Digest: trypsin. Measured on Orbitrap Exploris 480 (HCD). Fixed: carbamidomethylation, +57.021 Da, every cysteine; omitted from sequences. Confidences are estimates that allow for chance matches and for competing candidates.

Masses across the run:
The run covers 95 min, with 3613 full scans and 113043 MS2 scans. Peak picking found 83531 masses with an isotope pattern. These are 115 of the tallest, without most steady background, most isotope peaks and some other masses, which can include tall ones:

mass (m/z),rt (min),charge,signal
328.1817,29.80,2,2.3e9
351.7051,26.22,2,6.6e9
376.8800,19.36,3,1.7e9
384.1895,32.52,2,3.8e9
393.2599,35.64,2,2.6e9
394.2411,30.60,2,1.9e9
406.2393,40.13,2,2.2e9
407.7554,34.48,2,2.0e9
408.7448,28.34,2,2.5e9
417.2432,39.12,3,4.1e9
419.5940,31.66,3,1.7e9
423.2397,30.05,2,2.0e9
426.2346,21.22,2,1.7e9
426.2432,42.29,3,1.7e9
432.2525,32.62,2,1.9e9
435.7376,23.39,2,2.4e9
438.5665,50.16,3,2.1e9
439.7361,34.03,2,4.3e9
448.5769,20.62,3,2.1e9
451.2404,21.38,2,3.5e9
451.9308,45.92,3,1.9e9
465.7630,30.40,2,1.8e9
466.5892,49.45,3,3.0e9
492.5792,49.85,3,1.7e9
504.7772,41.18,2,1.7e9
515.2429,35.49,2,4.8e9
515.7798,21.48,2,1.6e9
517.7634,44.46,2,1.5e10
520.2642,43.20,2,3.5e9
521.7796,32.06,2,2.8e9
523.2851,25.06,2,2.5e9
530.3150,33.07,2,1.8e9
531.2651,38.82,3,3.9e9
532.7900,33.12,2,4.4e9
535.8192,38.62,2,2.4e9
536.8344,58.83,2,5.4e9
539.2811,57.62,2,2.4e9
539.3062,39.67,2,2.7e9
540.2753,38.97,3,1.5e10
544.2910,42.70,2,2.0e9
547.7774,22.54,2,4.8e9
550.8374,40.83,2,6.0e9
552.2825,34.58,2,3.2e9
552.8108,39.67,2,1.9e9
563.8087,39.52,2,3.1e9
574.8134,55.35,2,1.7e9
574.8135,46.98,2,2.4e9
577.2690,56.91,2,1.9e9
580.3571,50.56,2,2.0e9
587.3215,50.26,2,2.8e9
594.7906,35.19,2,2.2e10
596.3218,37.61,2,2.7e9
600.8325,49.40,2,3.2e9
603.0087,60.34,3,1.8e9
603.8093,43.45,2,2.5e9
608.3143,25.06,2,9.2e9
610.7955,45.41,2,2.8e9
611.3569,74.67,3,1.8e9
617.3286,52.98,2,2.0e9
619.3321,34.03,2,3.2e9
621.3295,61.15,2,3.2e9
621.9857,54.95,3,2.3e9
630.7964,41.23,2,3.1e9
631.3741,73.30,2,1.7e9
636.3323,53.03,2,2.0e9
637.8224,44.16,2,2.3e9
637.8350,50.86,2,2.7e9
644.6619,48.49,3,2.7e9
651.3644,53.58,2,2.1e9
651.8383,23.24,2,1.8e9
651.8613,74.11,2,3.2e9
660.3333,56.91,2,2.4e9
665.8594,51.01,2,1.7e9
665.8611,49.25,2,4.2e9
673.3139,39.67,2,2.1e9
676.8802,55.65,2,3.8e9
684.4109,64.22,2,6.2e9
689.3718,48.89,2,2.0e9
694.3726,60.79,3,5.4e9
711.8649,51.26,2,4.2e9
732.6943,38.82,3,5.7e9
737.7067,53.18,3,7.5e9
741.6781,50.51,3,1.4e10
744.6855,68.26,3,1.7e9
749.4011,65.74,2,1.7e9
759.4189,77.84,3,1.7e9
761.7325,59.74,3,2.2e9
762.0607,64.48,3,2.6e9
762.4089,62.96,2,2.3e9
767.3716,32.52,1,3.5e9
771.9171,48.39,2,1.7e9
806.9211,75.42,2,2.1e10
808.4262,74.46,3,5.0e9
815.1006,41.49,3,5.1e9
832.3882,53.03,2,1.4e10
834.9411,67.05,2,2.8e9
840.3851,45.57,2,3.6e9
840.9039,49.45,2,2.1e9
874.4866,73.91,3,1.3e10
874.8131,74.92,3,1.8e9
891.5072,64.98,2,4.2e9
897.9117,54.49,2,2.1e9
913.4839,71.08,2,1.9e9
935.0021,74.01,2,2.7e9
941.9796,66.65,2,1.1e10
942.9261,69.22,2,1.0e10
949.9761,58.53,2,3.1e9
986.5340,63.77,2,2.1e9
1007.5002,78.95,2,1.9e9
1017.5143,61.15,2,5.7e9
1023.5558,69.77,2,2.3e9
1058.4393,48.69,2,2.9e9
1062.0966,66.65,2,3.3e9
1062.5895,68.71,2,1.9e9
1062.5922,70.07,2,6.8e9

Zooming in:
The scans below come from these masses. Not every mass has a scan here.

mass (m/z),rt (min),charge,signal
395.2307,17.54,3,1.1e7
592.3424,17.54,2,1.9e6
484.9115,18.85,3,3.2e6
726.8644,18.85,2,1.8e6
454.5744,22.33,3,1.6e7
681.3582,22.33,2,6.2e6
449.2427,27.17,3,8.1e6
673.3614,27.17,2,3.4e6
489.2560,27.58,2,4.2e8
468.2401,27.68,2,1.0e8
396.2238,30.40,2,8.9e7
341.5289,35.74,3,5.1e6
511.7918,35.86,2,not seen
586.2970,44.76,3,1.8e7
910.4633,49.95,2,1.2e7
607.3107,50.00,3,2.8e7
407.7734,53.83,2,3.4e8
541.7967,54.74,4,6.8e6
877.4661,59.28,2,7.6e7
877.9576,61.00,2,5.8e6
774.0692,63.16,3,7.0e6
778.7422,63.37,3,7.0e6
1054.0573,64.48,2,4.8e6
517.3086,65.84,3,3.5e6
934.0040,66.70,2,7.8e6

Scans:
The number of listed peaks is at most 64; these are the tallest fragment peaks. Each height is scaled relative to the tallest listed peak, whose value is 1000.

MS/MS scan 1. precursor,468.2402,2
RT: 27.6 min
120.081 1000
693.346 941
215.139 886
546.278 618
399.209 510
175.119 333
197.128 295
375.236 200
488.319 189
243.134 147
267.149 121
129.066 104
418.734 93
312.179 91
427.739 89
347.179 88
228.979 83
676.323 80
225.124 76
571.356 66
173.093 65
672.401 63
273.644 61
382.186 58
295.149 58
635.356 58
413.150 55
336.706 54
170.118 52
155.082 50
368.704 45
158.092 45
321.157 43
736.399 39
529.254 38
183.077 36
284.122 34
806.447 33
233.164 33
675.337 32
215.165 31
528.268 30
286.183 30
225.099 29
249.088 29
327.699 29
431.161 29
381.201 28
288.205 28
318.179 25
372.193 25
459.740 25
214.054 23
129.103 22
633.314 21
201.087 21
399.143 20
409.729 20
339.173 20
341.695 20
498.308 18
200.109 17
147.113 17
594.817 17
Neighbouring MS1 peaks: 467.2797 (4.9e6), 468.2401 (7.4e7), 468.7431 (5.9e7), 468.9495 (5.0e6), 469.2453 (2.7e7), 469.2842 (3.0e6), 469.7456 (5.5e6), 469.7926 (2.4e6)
Ions assigned: y1 at 175.119 | y2 at 312.179 | y3 at 399.209 | y4 at 546.278 | y4^2 at 273.644 | y5 at 693.346 | y5^2 at 347.179 | b2 at 243.134 | y1-NH3 at 158.092 | y2-NH3 at 295.149 | y3-H2O at 381.201 | y3-NH3 at 382.186 | y4-H2O at 528.268 | y4-NH3 at 529.254 | y5-H2O at 675.337 | y5-NH3 at 676.323 | b2-H2O at 225.124 | b3-H2O at 372.193 | a2 at 215.139 | int(SH) at 225.099 | Imm-F at 120.081
Peptide: EIFFSHR (95%)

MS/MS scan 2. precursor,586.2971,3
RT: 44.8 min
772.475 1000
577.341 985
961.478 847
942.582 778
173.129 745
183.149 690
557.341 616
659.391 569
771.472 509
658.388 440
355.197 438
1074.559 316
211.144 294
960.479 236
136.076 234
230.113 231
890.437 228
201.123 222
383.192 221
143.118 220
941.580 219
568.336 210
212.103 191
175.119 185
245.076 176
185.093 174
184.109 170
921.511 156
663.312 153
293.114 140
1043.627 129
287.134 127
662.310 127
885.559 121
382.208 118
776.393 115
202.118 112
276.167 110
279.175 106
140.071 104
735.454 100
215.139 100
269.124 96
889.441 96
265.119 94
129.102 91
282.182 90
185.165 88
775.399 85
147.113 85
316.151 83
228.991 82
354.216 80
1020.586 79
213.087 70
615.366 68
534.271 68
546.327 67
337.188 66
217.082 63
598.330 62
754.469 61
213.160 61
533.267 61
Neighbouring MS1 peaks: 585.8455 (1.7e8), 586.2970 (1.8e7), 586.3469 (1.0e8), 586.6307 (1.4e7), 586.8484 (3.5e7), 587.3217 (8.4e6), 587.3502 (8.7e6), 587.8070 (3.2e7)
Ions assigned: y1 at 147.113 | y7 at 735.454 | y9 at 921.511 | y10 at 1020.586 | b2 at 201.123 | b3 at 316.151 | y1-H2O at 129.102 | a2 at 173.129 | Imm-Y at 136.076
Peptide: SLDEYEVDAPHVIAAK (90%)

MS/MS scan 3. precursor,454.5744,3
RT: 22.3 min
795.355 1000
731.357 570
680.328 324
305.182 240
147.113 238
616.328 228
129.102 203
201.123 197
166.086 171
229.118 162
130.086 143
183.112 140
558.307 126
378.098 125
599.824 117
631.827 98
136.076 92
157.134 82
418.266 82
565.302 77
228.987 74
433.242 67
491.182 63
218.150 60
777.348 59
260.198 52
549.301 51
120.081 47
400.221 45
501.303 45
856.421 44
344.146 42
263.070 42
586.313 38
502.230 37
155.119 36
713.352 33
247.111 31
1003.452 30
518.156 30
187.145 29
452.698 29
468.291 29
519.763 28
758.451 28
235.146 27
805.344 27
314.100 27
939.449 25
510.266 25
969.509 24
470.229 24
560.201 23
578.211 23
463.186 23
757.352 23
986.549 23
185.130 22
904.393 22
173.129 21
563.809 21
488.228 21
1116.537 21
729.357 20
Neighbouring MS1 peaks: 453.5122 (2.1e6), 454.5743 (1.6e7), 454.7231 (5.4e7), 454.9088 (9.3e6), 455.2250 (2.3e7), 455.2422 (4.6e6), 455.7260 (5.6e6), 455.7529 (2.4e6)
Ions assigned: y1 at 147.113 | y2 at 260.198 | y6 at 758.451 | y9^2 at 558.307 | y10^2 at 631.827 | b2 at 247.111 | b8 at 1003.452 | b8^2 at 502.230 | y1-H2O at 129.102 | y1-NH3 at 130.086 | y9-H2O^2 at 549.301 | y10-CH4SO^2 at 599.824 | b2-CH4SO at 183.112 | b8-CH4SO at 939.449 | precursor-CH4SO^3 at 433.242
Peptide: VM(ox)EEVNREVLK (90%)

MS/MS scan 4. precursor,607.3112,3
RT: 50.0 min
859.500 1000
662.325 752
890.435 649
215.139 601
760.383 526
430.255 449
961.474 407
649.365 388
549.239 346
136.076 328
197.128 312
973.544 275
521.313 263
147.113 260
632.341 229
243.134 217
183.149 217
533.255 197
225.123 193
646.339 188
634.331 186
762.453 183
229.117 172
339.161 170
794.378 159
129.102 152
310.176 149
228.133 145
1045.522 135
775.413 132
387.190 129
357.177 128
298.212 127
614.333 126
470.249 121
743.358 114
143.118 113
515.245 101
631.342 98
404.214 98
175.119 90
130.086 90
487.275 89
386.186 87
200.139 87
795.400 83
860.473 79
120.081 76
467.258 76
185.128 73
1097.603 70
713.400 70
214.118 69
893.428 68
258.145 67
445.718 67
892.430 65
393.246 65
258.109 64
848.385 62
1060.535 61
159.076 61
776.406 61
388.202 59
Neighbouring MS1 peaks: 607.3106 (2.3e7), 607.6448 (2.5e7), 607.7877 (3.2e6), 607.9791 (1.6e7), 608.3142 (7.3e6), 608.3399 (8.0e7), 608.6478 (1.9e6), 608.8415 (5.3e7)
Ions assigned: y1 at 147.113 | y3 at 404.214 | y4 at 533.255 | y5 at 646.339 | y6 at 760.383 | y9 at 1045.522 | b3 at 386.186 | b4 at 549.239 | b5 at 662.325 | b6 at 775.413 | b6^2 at 388.202 | b7 at 890.435 | b7^2 at 445.718 | b8 at 961.474 | b9 at 1060.535 | y1-H2O at 129.102 | y1-NH3 at 130.086 | y2-H2O at 258.145 | y3-NH3 at 387.190 | y4-H2O at 515.245 | y6-NH3 at 743.358 | a5 at 634.331 | int(NLE) at 357.177 | Imm-Y at 136.076
Peptide: NRDYILDAVNLEQEK (99%)

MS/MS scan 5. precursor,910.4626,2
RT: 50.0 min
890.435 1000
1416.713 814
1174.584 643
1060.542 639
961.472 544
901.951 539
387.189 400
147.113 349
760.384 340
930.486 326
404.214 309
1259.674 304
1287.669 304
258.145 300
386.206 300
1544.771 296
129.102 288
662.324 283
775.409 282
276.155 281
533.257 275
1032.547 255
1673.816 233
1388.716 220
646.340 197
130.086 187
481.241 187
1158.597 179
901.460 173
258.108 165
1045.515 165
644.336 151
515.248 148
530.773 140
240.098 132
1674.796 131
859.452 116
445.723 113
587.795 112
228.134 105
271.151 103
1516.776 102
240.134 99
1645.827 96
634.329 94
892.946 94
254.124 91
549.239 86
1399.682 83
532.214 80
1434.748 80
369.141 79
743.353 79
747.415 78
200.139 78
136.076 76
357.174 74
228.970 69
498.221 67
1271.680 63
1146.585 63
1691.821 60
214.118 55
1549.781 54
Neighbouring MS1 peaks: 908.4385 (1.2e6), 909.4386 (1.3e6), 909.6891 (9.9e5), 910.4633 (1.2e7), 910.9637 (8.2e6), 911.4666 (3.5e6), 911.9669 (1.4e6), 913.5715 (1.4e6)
The same neutral mass as scan 4, at another charge and at about the same time. Recurring here: scan 4's b8, b9, y1, y3, y4, y5, y6 and y9.
Ions assigned: y1 at 147.113 | y2 at 276.155 | y3 at 404.214 | y4 at 533.257 | y5 at 646.340 | y6 at 760.384 | y7 at 859.452 | y8 at 930.486 | y9 at 1045.515 | y10 at 1158.597 | y11 at 1271.680 | y12 at 1434.748 | y13 at 1549.781 | b2 at 271.151 | b4 at 549.239 | b5 at 662.324 | b6 at 775.409 | b7 at 890.435 | b7^2 at 445.723 | b8 at 961.472 | b8^2 at 481.241 | b9 at 1060.542 | b9^2 at 530.773 | b10 at 1174.584 | b10^2 at 587.795 | b11 at 1287.669 | b11^2 at 644.336 | b12 at 1416.713 | b13 at 1544.771 | b14 at 1673.816 | y1-H2O at 129.102 | y1-NH3 at 130.086 | y2-H2O at 258.145 | y3-H2O at 386.206 | y3-NH3 at 387.189 | y4-H2O at 515.248 | y6-NH3 at 743.353 | b2-NH3 at 254.124 | b4-NH3 at 532.214 | b12-NH3 at 1399.682 | a5 at 634.329 | a6 at 747.415 | a9 at 1032.547 | a10 at 1146.585 | a11 at 1259.674 | a12 at 1388.716 | a13 at 1516.776 | a14 at 1645.827 | precursor-H2O^2 at 901.460 | precursor-NH3^2 at 901.951 | int(NL-CO) at 200.139 | int(VN) at 214.118 | int(NL) at 228.134 | int(EQ-H2O) at 240.098 | int(EQ) at 258.108 | int(NLE) at 357.174 | Imm-Y at 136.076
Peptide: NRDYILDAVNLEQEK (99%)

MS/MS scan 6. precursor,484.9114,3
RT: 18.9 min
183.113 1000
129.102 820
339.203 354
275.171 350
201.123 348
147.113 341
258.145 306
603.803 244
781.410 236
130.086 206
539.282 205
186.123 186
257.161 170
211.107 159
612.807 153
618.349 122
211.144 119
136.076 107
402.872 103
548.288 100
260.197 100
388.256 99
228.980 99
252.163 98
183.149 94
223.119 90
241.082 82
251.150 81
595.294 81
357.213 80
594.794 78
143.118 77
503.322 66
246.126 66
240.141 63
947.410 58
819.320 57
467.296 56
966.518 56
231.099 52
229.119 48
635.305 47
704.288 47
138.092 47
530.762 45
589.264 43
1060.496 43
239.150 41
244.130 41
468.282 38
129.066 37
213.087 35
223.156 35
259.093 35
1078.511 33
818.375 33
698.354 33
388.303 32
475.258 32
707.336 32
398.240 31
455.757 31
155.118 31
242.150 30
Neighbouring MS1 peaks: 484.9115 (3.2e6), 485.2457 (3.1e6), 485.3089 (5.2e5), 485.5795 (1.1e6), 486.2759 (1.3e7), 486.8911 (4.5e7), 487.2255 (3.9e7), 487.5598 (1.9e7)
Ions assigned: y1 at 147.113 | y2 at 260.197 | y4 at 503.322 | y4^2 at 252.163 | y5 at 618.349 | y6 at 781.410 | y8 at 966.518 | y9^2 at 548.288 | y10^2 at 612.807 | b2 at 229.119 | y1-H2O at 129.102 | y1-NH3 at 130.086 | y8-NH3^2 at 475.258 | y9-H2O^2 at 539.282 | y10-H2O^2 at 603.803 | b2-H2O at 211.107 | a2 at 201.123 | int(DKI) at 357.213 | Imm-Y at 136.076
Peptide: EVEEGKYDDKIK (99%)

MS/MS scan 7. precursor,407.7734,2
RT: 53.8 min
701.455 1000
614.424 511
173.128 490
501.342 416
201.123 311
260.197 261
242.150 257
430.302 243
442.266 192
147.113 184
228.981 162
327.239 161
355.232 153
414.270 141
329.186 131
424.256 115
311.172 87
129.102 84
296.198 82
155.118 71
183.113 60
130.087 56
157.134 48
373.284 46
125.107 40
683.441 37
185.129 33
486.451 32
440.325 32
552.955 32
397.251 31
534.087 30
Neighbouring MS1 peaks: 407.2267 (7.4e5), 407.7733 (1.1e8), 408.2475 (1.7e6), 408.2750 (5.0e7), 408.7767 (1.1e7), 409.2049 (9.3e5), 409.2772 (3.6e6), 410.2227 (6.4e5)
Ions assigned: y1 at 147.113 | y2 at 260.197 | y3 at 373.284 | y4 at 430.302 | y5 at 501.342 | y6 at 614.424 | y7 at 701.455 | b2 at 201.123 | b5 at 442.266 | y1-H2O at 129.102 | y1-NH3 at 130.087 | y7-H2O at 683.441 | b2-H2O at 183.113 | b3-H2O at 296.198 | b5-H2O at 424.256 | a2 at 173.128 | a5 at 414.270 | int(LA-CO) at 157.134 | int(LA) at 185.129 | int(LAG) at 242.150 | int(LAGL) at 355.232
Peptide: LSLAGLIK (99%)

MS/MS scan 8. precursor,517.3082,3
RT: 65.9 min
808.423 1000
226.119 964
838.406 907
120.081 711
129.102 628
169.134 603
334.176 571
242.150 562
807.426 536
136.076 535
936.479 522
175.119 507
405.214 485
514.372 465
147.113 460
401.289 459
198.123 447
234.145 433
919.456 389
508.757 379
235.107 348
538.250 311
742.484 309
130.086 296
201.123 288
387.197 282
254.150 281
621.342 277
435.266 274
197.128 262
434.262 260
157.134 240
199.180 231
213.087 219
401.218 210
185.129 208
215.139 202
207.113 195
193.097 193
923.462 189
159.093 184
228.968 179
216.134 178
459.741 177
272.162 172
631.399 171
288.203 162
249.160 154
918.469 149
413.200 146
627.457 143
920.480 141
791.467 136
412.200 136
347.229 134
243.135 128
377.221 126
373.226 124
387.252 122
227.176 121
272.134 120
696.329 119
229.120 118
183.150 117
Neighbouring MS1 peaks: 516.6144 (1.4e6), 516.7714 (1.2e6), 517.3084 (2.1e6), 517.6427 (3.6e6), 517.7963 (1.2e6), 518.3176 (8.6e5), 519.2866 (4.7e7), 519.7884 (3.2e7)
Ions assigned: y1 at 175.119 | y2 at 288.203 | y3 at 401.289 | y4 at 514.372 | y5 at 627.457 | y6 at 742.484 | b7 at 923.462 | int(YQL) at 405.214 | Imm-F at 120.081 | Imm-Y at 136.076
Peptide: KFYQLQDLILLR (99%)

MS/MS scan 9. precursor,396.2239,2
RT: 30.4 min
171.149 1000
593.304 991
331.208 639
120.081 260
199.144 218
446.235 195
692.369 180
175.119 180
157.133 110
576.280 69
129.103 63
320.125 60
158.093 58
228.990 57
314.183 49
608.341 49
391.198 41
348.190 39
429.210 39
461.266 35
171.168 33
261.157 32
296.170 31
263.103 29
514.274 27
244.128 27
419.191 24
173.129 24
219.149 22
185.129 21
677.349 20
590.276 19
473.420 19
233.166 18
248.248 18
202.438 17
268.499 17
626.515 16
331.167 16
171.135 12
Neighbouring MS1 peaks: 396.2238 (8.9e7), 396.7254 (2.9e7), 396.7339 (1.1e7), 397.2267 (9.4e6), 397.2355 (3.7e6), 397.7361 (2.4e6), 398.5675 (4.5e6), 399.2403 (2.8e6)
Ions assigned: y1 at 175.119 | y3 at 331.208 | y4 at 446.235 | y5 at 593.304 | y6 at 692.369 | b2 at 199.144 | y1-NH3 at 158.093 | y3-NH3 at 314.183 | y4-NH3 at 429.210 | y5-NH3 at 576.280 | a2 at 171.149 | int(FD) at 263.103 | int(FDG) at 320.125 | int(VFDG) at 419.191 | Imm-F at 120.081
Peptide: VVFDGVR (90%)

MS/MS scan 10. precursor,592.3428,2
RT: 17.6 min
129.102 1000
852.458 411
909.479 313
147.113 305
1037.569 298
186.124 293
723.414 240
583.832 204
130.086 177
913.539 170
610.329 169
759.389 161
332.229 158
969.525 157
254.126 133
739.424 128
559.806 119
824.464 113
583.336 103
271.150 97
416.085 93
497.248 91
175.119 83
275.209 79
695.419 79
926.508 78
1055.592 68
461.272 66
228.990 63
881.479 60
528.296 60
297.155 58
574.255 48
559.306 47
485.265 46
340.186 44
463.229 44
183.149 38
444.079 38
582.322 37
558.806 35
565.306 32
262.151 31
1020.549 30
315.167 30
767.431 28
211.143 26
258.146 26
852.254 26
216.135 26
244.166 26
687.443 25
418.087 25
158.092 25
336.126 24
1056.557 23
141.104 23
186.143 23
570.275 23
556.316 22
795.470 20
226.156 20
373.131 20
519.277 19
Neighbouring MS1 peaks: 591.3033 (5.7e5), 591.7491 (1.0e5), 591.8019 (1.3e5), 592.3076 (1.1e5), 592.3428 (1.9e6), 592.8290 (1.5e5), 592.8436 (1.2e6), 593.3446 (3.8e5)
Ions assigned: y1 at 147.113 | y2 at 275.209 | y3 at 332.229 | y4 at 461.272 | y6 at 687.443 | y8 at 913.539 | b2 at 271.150 | b4 at 497.248 | b5 at 610.329 | b6 at 723.414 | b7 at 852.458 | b8 at 909.479 | b9 at 1037.569 | y1-H2O at 129.102 | y1-NH3 at 130.086 | b2-NH3 at 254.126 | b5-NH3^2 at 297.155 | b9-NH3 at 1020.549 | a6 at 695.419 | a7 at 824.464 | a8 at 881.479 | precursor-H2O^2 at 583.336 | precursor-NH3^2 at 583.832 | int(GK) at 186.124 | int(EGK) at 315.167 | int(PEL) at 340.186
Peptide: NRPELLEGKK (99%)

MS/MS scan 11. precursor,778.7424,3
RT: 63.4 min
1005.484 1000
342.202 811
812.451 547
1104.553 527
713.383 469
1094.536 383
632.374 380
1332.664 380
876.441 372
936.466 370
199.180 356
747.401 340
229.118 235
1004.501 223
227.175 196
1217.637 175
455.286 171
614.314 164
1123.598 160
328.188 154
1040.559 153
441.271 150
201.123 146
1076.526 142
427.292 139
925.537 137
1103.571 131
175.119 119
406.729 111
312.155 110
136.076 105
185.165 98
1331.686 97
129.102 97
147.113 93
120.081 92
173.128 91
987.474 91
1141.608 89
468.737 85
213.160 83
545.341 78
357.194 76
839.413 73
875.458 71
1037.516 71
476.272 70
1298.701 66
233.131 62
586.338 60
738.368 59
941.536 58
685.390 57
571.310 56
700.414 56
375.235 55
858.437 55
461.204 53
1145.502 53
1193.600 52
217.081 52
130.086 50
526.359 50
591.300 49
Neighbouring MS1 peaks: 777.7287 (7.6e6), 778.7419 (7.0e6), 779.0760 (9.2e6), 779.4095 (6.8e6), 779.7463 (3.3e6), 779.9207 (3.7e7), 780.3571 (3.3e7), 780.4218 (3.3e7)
Ions assigned: -
Peptide: unknown

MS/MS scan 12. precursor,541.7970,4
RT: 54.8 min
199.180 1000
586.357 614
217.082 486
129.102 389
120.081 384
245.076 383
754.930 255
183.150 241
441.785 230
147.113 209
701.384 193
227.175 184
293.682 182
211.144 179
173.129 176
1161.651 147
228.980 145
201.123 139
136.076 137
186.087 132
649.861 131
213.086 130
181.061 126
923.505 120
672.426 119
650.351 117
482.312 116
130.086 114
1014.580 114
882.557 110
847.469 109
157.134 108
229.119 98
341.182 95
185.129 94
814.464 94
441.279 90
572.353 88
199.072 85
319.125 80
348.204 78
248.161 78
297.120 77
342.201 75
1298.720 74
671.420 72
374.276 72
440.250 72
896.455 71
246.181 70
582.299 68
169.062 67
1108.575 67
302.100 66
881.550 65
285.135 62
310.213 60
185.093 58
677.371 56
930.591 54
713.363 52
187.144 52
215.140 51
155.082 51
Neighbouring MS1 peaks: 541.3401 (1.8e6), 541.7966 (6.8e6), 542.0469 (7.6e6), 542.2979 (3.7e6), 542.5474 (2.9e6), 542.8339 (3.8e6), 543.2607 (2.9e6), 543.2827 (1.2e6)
Ions assigned: y1 at 147.113 | y2 at 246.181 | y3 at 374.276 | y5 at 586.357 | y5^2 at 293.682 | y6 at 701.384 | y7 at 814.464 | y9 at 1014.580 | y10 at 1161.651 | y11 at 1298.720 | y11^2 at 649.861 | y13^2 at 754.930 | y15^2 at 847.469 | b2 at 227.175 | b3 at 342.201 | y1-H2O at 129.102 | y1-NH3 at 130.086 | a2 at 199.180 | int(SL-CO) at 173.129 | int(PI-CO) at 183.150 | int(DP-CO) at 185.093 | int(GQ) at 186.087 | int(SL) at 201.123 | int(PI) at 211.144 | int(DP) at 213.086 | int(DE-CO) at 217.082 | int(ID) at 229.119 | int(DE) at 245.076 | int(HF) at 285.135 | int(DEG) at 302.100 | int(PDK) at 341.182 | int(PIH) at 348.204 | int(PDKV) at 440.250 | Imm-F at 120.081
Peptide: LIDEGQPIHFSLIDPDKVK (99%)

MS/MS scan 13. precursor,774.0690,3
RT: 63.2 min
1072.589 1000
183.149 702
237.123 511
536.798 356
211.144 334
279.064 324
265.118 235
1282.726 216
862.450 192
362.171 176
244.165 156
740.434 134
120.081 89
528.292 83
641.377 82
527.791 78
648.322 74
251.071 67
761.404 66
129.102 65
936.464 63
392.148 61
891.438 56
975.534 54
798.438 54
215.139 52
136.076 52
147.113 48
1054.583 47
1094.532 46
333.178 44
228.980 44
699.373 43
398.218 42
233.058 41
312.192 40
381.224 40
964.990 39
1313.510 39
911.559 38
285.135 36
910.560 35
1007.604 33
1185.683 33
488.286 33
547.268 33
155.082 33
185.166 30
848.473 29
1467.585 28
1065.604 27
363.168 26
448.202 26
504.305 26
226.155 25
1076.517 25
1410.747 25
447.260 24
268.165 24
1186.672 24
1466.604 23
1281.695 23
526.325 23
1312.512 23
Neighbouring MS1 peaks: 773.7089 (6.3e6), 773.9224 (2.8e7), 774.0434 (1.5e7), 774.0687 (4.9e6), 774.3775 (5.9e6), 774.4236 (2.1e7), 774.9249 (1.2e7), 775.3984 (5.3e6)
Ions assigned: y1 at 147.113 | y8 at 936.464 | y10 at 1094.532 | b6 at 699.373 | b7 at 798.438 | y1-H2O at 129.102 | y10-H2O at 1076.517 | b8-H2O^2 at 447.260 | Imm-F at 120.081
Peptide: KEDINVVIDTVGTPTFDESLK (90%)

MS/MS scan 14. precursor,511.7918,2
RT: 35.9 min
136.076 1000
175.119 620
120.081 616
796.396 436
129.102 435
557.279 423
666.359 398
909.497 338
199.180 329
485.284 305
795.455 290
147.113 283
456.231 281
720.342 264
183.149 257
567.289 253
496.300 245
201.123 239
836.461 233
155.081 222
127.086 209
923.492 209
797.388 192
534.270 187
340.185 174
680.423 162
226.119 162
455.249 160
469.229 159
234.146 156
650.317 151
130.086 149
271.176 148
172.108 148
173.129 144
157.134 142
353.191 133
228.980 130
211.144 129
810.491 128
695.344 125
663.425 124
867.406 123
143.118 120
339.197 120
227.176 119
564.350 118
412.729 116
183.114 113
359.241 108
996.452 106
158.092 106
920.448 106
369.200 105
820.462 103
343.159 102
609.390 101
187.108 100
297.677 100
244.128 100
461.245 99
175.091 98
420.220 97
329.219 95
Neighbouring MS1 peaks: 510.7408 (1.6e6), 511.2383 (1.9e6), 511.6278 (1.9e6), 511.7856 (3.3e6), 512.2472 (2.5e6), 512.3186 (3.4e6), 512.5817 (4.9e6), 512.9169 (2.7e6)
Ions assigned: y1 at 175.119 | y3 at 359.241 | y4 at 496.300 | y5 at 609.390 | y6 at 680.423 | y7 at 795.455 | y8 at 909.497 | y8^2 at 455.249 | b3 at 343.159 | y1-NH3 at 158.092 | y2-NH3 at 271.176
Peptide: INDALHALR (99%)

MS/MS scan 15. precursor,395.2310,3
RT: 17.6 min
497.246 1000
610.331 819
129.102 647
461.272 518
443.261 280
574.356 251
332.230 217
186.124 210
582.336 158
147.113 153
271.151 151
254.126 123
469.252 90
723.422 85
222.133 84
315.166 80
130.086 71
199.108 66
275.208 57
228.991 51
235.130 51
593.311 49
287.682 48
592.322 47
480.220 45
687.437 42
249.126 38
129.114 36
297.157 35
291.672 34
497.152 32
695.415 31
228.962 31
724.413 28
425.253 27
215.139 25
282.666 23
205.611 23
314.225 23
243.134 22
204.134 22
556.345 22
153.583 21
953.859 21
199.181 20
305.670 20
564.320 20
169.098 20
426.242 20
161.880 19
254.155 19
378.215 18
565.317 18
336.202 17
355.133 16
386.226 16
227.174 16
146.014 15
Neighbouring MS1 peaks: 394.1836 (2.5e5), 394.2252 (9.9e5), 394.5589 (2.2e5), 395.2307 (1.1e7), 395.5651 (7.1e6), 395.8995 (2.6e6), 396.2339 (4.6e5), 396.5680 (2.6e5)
The same neutral mass as scan 10, at another charge and at about the same time. The peaks in common include that scan's b2, b4, b5, y1, y2, y3, y4 and y6.
Ions assigned: y1 at 147.113 | y2 at 275.208 | y3 at 332.230 | y4 at 461.272 | y5 at 574.356 | y5^2 at 287.682 | y6 at 687.437 | b2 at 271.151 | b4 at 497.246 | b4^2 at 249.126 | b5 at 610.331 | b5^2 at 305.670 | y1-H2O at 129.102 | y1-NH3 at 130.086 | y4-H2O at 443.261 | y4-H2O^2 at 222.133 | y5-H2O at 556.345 | b2-NH3 at 254.126 | b4-NH3 at 480.220 | b5-H2O at 592.322 | b5-NH3^2 at 297.157 | a4 at 469.252 | a5 at 582.336 | int(GK) at 186.124 | int(LL-CO) at 199.181 | int(EL-CO) at 215.139 | int(LL) at 227.174 | int(EL) at 243.134 | int(EGK) at 315.166 | Imm-R at 129.114
Peptide: NRPELLEGKK (99%)

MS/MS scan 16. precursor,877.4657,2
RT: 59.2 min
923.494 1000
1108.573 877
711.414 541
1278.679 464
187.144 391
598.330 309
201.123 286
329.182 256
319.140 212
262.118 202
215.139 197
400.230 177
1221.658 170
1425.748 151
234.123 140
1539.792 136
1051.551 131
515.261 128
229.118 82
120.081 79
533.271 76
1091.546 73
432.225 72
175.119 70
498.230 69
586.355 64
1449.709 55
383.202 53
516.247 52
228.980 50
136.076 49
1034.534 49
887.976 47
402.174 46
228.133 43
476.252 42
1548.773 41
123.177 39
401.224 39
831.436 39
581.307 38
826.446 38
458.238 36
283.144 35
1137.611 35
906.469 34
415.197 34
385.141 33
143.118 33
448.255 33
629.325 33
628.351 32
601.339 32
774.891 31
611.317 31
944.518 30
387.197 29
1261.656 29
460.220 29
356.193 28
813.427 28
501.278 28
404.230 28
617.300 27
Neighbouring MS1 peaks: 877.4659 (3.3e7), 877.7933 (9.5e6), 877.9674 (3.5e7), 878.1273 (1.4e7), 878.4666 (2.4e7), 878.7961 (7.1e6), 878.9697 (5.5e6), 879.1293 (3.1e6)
Ions assigned: y1 at 175.119 | y3 at 400.230 | y4 at 501.278 | y5 at 598.330 | y6 at 711.414 | y7 at 826.446 | y8 at 923.494 | y9 at 1051.551 | y10 at 1108.573 | y11 at 1221.658 | y12 at 1278.679 | y13 at 1425.748 | y14 at 1539.792 | b2 at 215.139 | b3 at 329.182 | b4 at 476.252 | b5 at 533.271 | b8 at 831.436 | y3-NH3 at 383.202 | y5-NH3 at 581.307 | y8-NH3 at 906.469 | y9-NH3 at 1034.534 | y10-NH3 at 1091.546 | y12-NH3 at 1261.656 | b4-H2O at 458.238 | b5-H2O at 515.261 | b5-NH3 at 516.247 | b6-H2O at 628.351 | b6-NH3 at 629.325 | b8-H2O at 813.427 | a2 at 187.144 | a4 at 448.255 | int(DL-CO) at 201.123 | int(IN) at 228.133 | int(DL) at 229.118 | int(NF-CO) at 234.123 | int(NF) at 262.118 | int(NFG) at 319.140 | int(GIGQ) at 356.193 | int(INFG) at 432.225 | Imm-F at 120.081
Peptide: TINFGIGQPDLPTPQR (99%)

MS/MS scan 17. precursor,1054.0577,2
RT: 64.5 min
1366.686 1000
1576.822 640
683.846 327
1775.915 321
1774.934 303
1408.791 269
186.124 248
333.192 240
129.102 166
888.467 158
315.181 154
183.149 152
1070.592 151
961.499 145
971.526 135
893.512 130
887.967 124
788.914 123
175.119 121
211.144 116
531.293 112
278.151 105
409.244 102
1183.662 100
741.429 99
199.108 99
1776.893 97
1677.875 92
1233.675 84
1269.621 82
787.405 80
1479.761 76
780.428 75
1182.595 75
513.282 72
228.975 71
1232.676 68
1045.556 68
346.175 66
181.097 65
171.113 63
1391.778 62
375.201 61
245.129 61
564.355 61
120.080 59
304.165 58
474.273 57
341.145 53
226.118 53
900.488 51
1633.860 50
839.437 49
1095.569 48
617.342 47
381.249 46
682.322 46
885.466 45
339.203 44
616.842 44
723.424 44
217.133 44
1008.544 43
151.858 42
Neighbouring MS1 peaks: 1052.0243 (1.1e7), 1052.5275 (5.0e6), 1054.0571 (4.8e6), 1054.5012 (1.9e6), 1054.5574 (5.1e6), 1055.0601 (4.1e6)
Ions assigned: y1 at 175.119 | y4 at 564.355 | y7 at 893.512 | y8 at 1008.544 | y9 at 1095.569 | y10 at 1182.595 | y11 at 1269.621 | y12 at 1366.686 | y12^2 at 683.846 | y13 at 1479.761 | y14 at 1576.822 | y14^2 at 788.914 | y15 at 1677.875 | y15^2 at 839.437 | y16 at 1774.934 | y16^2 at 887.967 | y17^2 at 961.499 | b2 at 186.124 | b3 at 333.192 | b5 at 531.293 | b7 at 741.429 | b3-H2O at 315.181 | b5-H2O at 513.282 | b7-H2O at 723.424 | int(PT-CO) at 171.113 | int(PT-H2O) at 181.097 | int(PL-CO) at 183.149 | int(PT) at 199.108 | int(PL) at 211.144 | int(FP-CO) at 217.133 | int(FP) at 245.129 | int(FPT) at 346.175 | int(PTPL) at 409.244 | int(KFPT) at 474.273 | Imm-F at 120.080 | y16^2+i at 888.467
Peptide: GKFPTPLPSSSDVSE(me)YILR (50%); or GKFPTPLPSSSD(me)VSEYILR (20%); or anything else (30%)

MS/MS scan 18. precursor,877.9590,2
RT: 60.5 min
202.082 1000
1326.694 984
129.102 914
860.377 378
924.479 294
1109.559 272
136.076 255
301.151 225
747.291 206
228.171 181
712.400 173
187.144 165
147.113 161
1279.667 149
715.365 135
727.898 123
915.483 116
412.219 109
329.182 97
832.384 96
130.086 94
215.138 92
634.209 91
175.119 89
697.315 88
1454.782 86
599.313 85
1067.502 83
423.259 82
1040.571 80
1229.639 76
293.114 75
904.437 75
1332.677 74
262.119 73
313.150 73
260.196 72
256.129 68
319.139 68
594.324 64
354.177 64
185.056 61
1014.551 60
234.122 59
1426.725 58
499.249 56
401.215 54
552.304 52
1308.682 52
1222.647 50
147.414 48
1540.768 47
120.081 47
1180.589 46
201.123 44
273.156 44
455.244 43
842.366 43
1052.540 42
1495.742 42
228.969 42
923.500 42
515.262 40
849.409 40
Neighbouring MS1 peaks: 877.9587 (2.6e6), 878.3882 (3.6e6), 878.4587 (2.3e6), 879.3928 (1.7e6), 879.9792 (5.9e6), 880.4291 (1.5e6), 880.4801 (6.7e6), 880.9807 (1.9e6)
Compared with scan 16, this peptide measures about 0.99 Da heavier. Recurring here: that scan's b2, b3 and y1. Moved by the same mass: that scan's y3 to 401.215, y5 to 599.313, y6 to 712.400, y8 to 924.479, y9 to 1052.540.
Ions assigned: y1 at 175.119 | y3 at 401.215 | y5 at 599.313 | y6 at 712.400 | y8 at 924.479 | y9 at 1052.540 | y10 at 1109.559 | y11 at 1222.647 | y12 at 1279.667 | y13 at 1426.725 | y14 at 1540.768 | b2 at 215.138 | b3 at 329.182 | b5-H2O at 515.262 | a2 at 187.144 | Imm-F at 120.081
Peptide: TINFGIGQPDLPTPQ(deam)R (95%)

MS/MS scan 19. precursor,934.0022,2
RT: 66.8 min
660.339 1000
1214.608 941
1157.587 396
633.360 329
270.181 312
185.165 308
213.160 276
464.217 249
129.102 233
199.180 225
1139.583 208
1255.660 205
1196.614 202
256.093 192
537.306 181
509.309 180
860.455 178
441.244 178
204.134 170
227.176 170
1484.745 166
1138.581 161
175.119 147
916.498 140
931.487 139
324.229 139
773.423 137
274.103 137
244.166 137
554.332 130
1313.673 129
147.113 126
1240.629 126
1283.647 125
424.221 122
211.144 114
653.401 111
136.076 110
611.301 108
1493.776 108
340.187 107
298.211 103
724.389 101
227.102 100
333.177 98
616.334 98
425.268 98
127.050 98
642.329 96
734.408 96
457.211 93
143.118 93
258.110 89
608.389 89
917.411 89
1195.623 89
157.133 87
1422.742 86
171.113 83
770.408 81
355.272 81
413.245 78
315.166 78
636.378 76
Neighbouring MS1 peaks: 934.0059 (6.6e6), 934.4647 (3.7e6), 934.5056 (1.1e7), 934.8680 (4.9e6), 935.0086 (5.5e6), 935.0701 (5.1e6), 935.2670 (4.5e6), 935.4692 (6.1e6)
Ions assigned: y1 at 147.113 | y2 at 204.134 | y3 at 333.177 | y4 at 464.217 | y6 at 660.339 | y7 at 773.423 | y8 at 860.455 | y9 at 931.487 | y11 at 1157.587 | y12 at 1214.608 | y13 at 1313.673 | y15 at 1484.745 | b2 at 213.160 | b3 at 270.181 | b6 at 554.332 | b7 at 653.401 | y1-H2O at 129.102 | y3-H2O at 315.166 | y6-H2O at 642.329 | y11-H2O at 1139.583 | b6-NH3 at 537.306 | a2 at 185.165 | int(LG-CO) at 143.118 | int(LG) at 171.113 | int(LP) at 211.144 | int(PE) at 227.102 | int(PVME) at 457.211
Peptide: VLGLGNVGPEASLPVMEGK (99%)

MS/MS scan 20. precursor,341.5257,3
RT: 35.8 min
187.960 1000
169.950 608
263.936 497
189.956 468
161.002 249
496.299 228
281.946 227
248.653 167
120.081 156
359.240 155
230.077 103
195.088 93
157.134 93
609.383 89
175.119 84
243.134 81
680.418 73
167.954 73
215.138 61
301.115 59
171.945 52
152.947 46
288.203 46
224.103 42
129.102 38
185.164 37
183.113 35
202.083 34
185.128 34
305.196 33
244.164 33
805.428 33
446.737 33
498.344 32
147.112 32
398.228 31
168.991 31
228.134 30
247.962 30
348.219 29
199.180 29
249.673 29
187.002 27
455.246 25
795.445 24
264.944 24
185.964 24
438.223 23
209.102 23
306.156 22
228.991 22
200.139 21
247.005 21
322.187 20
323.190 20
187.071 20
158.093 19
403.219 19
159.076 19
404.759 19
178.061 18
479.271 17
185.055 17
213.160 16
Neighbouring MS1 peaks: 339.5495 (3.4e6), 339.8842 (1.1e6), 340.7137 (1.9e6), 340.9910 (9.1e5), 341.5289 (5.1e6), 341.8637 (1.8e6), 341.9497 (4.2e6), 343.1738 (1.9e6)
The same neutral mass as scan 14, in a different charge state and at about the same time. Shared peaks include scan 14's y1, y3, y4, y5, y6, y7 and y8^2.
Ions assigned: y1 at 175.119 | y2 at 288.203 | y3 at 359.240 | y4 at 496.299 | y4^2 at 248.653 | y5 at 609.383 | y5^2 at 305.196 | y6 at 680.418 | y7 at 795.445 | y7^2 at 398.228 | y8^2 at 455.246 | b2 at 228.134 | y1-NH3 at 158.093 | y4-NH3 at 479.271 | y8-NH3^2 at 446.737 | a2 at 200.139
Peptide: INDALHALR (90%)

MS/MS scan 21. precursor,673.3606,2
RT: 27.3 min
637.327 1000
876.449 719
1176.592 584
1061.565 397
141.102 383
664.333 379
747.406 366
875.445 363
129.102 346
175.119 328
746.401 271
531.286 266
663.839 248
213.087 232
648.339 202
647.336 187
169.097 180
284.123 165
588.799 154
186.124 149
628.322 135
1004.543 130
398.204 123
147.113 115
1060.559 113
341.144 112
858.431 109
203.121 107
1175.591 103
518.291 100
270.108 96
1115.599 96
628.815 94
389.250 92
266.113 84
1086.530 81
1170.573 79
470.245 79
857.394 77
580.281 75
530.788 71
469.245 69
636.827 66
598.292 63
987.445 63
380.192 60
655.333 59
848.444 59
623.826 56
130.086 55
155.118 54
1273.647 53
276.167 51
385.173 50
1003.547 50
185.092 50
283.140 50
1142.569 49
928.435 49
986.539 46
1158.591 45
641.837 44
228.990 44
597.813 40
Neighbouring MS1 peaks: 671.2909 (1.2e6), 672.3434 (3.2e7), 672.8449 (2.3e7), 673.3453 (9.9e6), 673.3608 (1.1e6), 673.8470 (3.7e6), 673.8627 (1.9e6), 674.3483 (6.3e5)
Compared with scan 3, this peptide measures about 15.99 Da lighter. Shared peaks include scan 3's y1. Shifted by that mass, divided by the ion's charge: that scan's b8 to 987.445, y10^2 to 623.826.
Ions assigned: y1 at 147.113 | y9 at 1115.599 | y10^2 at 623.826 | b7 at 858.431 | b8 at 987.445 | b9 at 1086.530 | y1-H2O at 129.102 | y1-NH3 at 130.086 | a2 at 203.121
Peptide: VMEEVNREVLK (90%)

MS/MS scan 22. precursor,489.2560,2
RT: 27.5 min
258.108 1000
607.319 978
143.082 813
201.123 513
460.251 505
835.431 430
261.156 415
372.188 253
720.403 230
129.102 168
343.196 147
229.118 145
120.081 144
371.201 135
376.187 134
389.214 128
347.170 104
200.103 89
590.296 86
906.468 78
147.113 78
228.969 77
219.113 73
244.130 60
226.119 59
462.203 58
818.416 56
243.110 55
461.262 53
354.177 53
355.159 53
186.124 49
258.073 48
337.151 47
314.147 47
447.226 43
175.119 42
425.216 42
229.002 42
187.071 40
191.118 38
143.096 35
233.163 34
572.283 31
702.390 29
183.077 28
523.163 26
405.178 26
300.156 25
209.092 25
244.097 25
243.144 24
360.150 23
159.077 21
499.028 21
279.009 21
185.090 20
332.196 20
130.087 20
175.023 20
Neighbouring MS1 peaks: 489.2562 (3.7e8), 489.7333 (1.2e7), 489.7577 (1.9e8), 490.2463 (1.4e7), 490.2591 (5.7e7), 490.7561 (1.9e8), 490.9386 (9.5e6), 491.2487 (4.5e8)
Ions assigned: -
Peptide: no confident match

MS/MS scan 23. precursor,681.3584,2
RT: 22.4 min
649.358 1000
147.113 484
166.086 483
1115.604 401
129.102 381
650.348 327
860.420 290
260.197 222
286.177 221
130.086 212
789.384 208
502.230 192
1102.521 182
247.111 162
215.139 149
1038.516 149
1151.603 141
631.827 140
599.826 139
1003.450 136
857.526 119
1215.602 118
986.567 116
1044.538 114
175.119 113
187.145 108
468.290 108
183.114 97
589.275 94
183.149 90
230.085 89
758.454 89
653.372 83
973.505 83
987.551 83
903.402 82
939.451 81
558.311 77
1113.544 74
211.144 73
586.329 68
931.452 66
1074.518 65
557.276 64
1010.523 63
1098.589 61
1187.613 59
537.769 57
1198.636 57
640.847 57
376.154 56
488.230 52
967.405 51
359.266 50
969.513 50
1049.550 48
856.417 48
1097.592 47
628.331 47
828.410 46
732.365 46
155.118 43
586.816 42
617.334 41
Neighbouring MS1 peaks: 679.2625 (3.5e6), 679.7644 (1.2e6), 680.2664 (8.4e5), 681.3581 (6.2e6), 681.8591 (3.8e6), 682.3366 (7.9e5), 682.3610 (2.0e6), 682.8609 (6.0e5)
Same neutral mass as scan 3, at another charge and at about the same time. Shared peaks include scan 3's b2, b8, b8^2, y1, y2, y6, y9^2 and y10^2.
Ions assigned: y1 at 147.113 | y2 at 260.197 | y3 at 359.266 | y6 at 758.454 | y7 at 857.526 | y8 at 986.567 | y9 at 1115.604 | y9^2 at 558.311 | y10^2 at 631.827 | b2 at 247.111 | b3 at 376.154 | b8 at 1003.450 | b8^2 at 502.230 | b9 at 1102.521 | b10 at 1215.602 | y1-H2O at 129.102 | y1-NH3 at 130.086 | y9-H2O at 1097.592 | y9-NH3 at 1098.589 | y10-CH4SO^2 at 599.826 | b2-CH4SO at 183.114 | b8-CH4SO at 939.451 | b9-CH4SO at 1038.516 | b10-CH4SO at 1151.603 | a10 at 1187.613 | precursor-CH4SO^2 at 649.358
Peptide: VM(ox)EEVNREVLK (98%)

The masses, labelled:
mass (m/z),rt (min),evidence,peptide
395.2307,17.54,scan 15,NRPELLEGKK
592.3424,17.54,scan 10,NRPELLEGKK
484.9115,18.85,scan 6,EVEEGKYDDKIK
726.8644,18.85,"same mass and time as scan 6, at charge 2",EVEEGKYDDKIK
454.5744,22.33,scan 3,VM(ox)EEVNREVLK
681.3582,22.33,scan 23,VM(ox)EEVNREVLK
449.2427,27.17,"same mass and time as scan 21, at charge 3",VMEEVNREVLK
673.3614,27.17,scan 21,VMEEVNREVLK
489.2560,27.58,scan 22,not assigned
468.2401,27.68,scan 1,EIFFSHR
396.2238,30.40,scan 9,VVFDGVR
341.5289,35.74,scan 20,INDALHALR
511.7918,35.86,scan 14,INDALHALR
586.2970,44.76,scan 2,SLDEYEVDAPHVIAAK
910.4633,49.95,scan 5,NRDYILDAVNLEQEK
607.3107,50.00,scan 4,NRDYILDAVNLEQEK
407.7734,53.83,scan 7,LSLAGLIK
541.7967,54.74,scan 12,LIDEGQPIHFSLIDPDKVK
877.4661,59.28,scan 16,TINFGIGQPDLPTPQR
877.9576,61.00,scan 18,TINFGIGQPDLPTPQ(deam)R
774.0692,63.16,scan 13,KEDINVVIDTVGTPTFDESLK
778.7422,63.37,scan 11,not assigned
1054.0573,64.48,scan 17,GKFPTPLPSSSDVSE(me)YILR (uncertain)
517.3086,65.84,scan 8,KFYQLQDLILLR
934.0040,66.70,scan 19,VLGLGNVGPEASLPVMEGK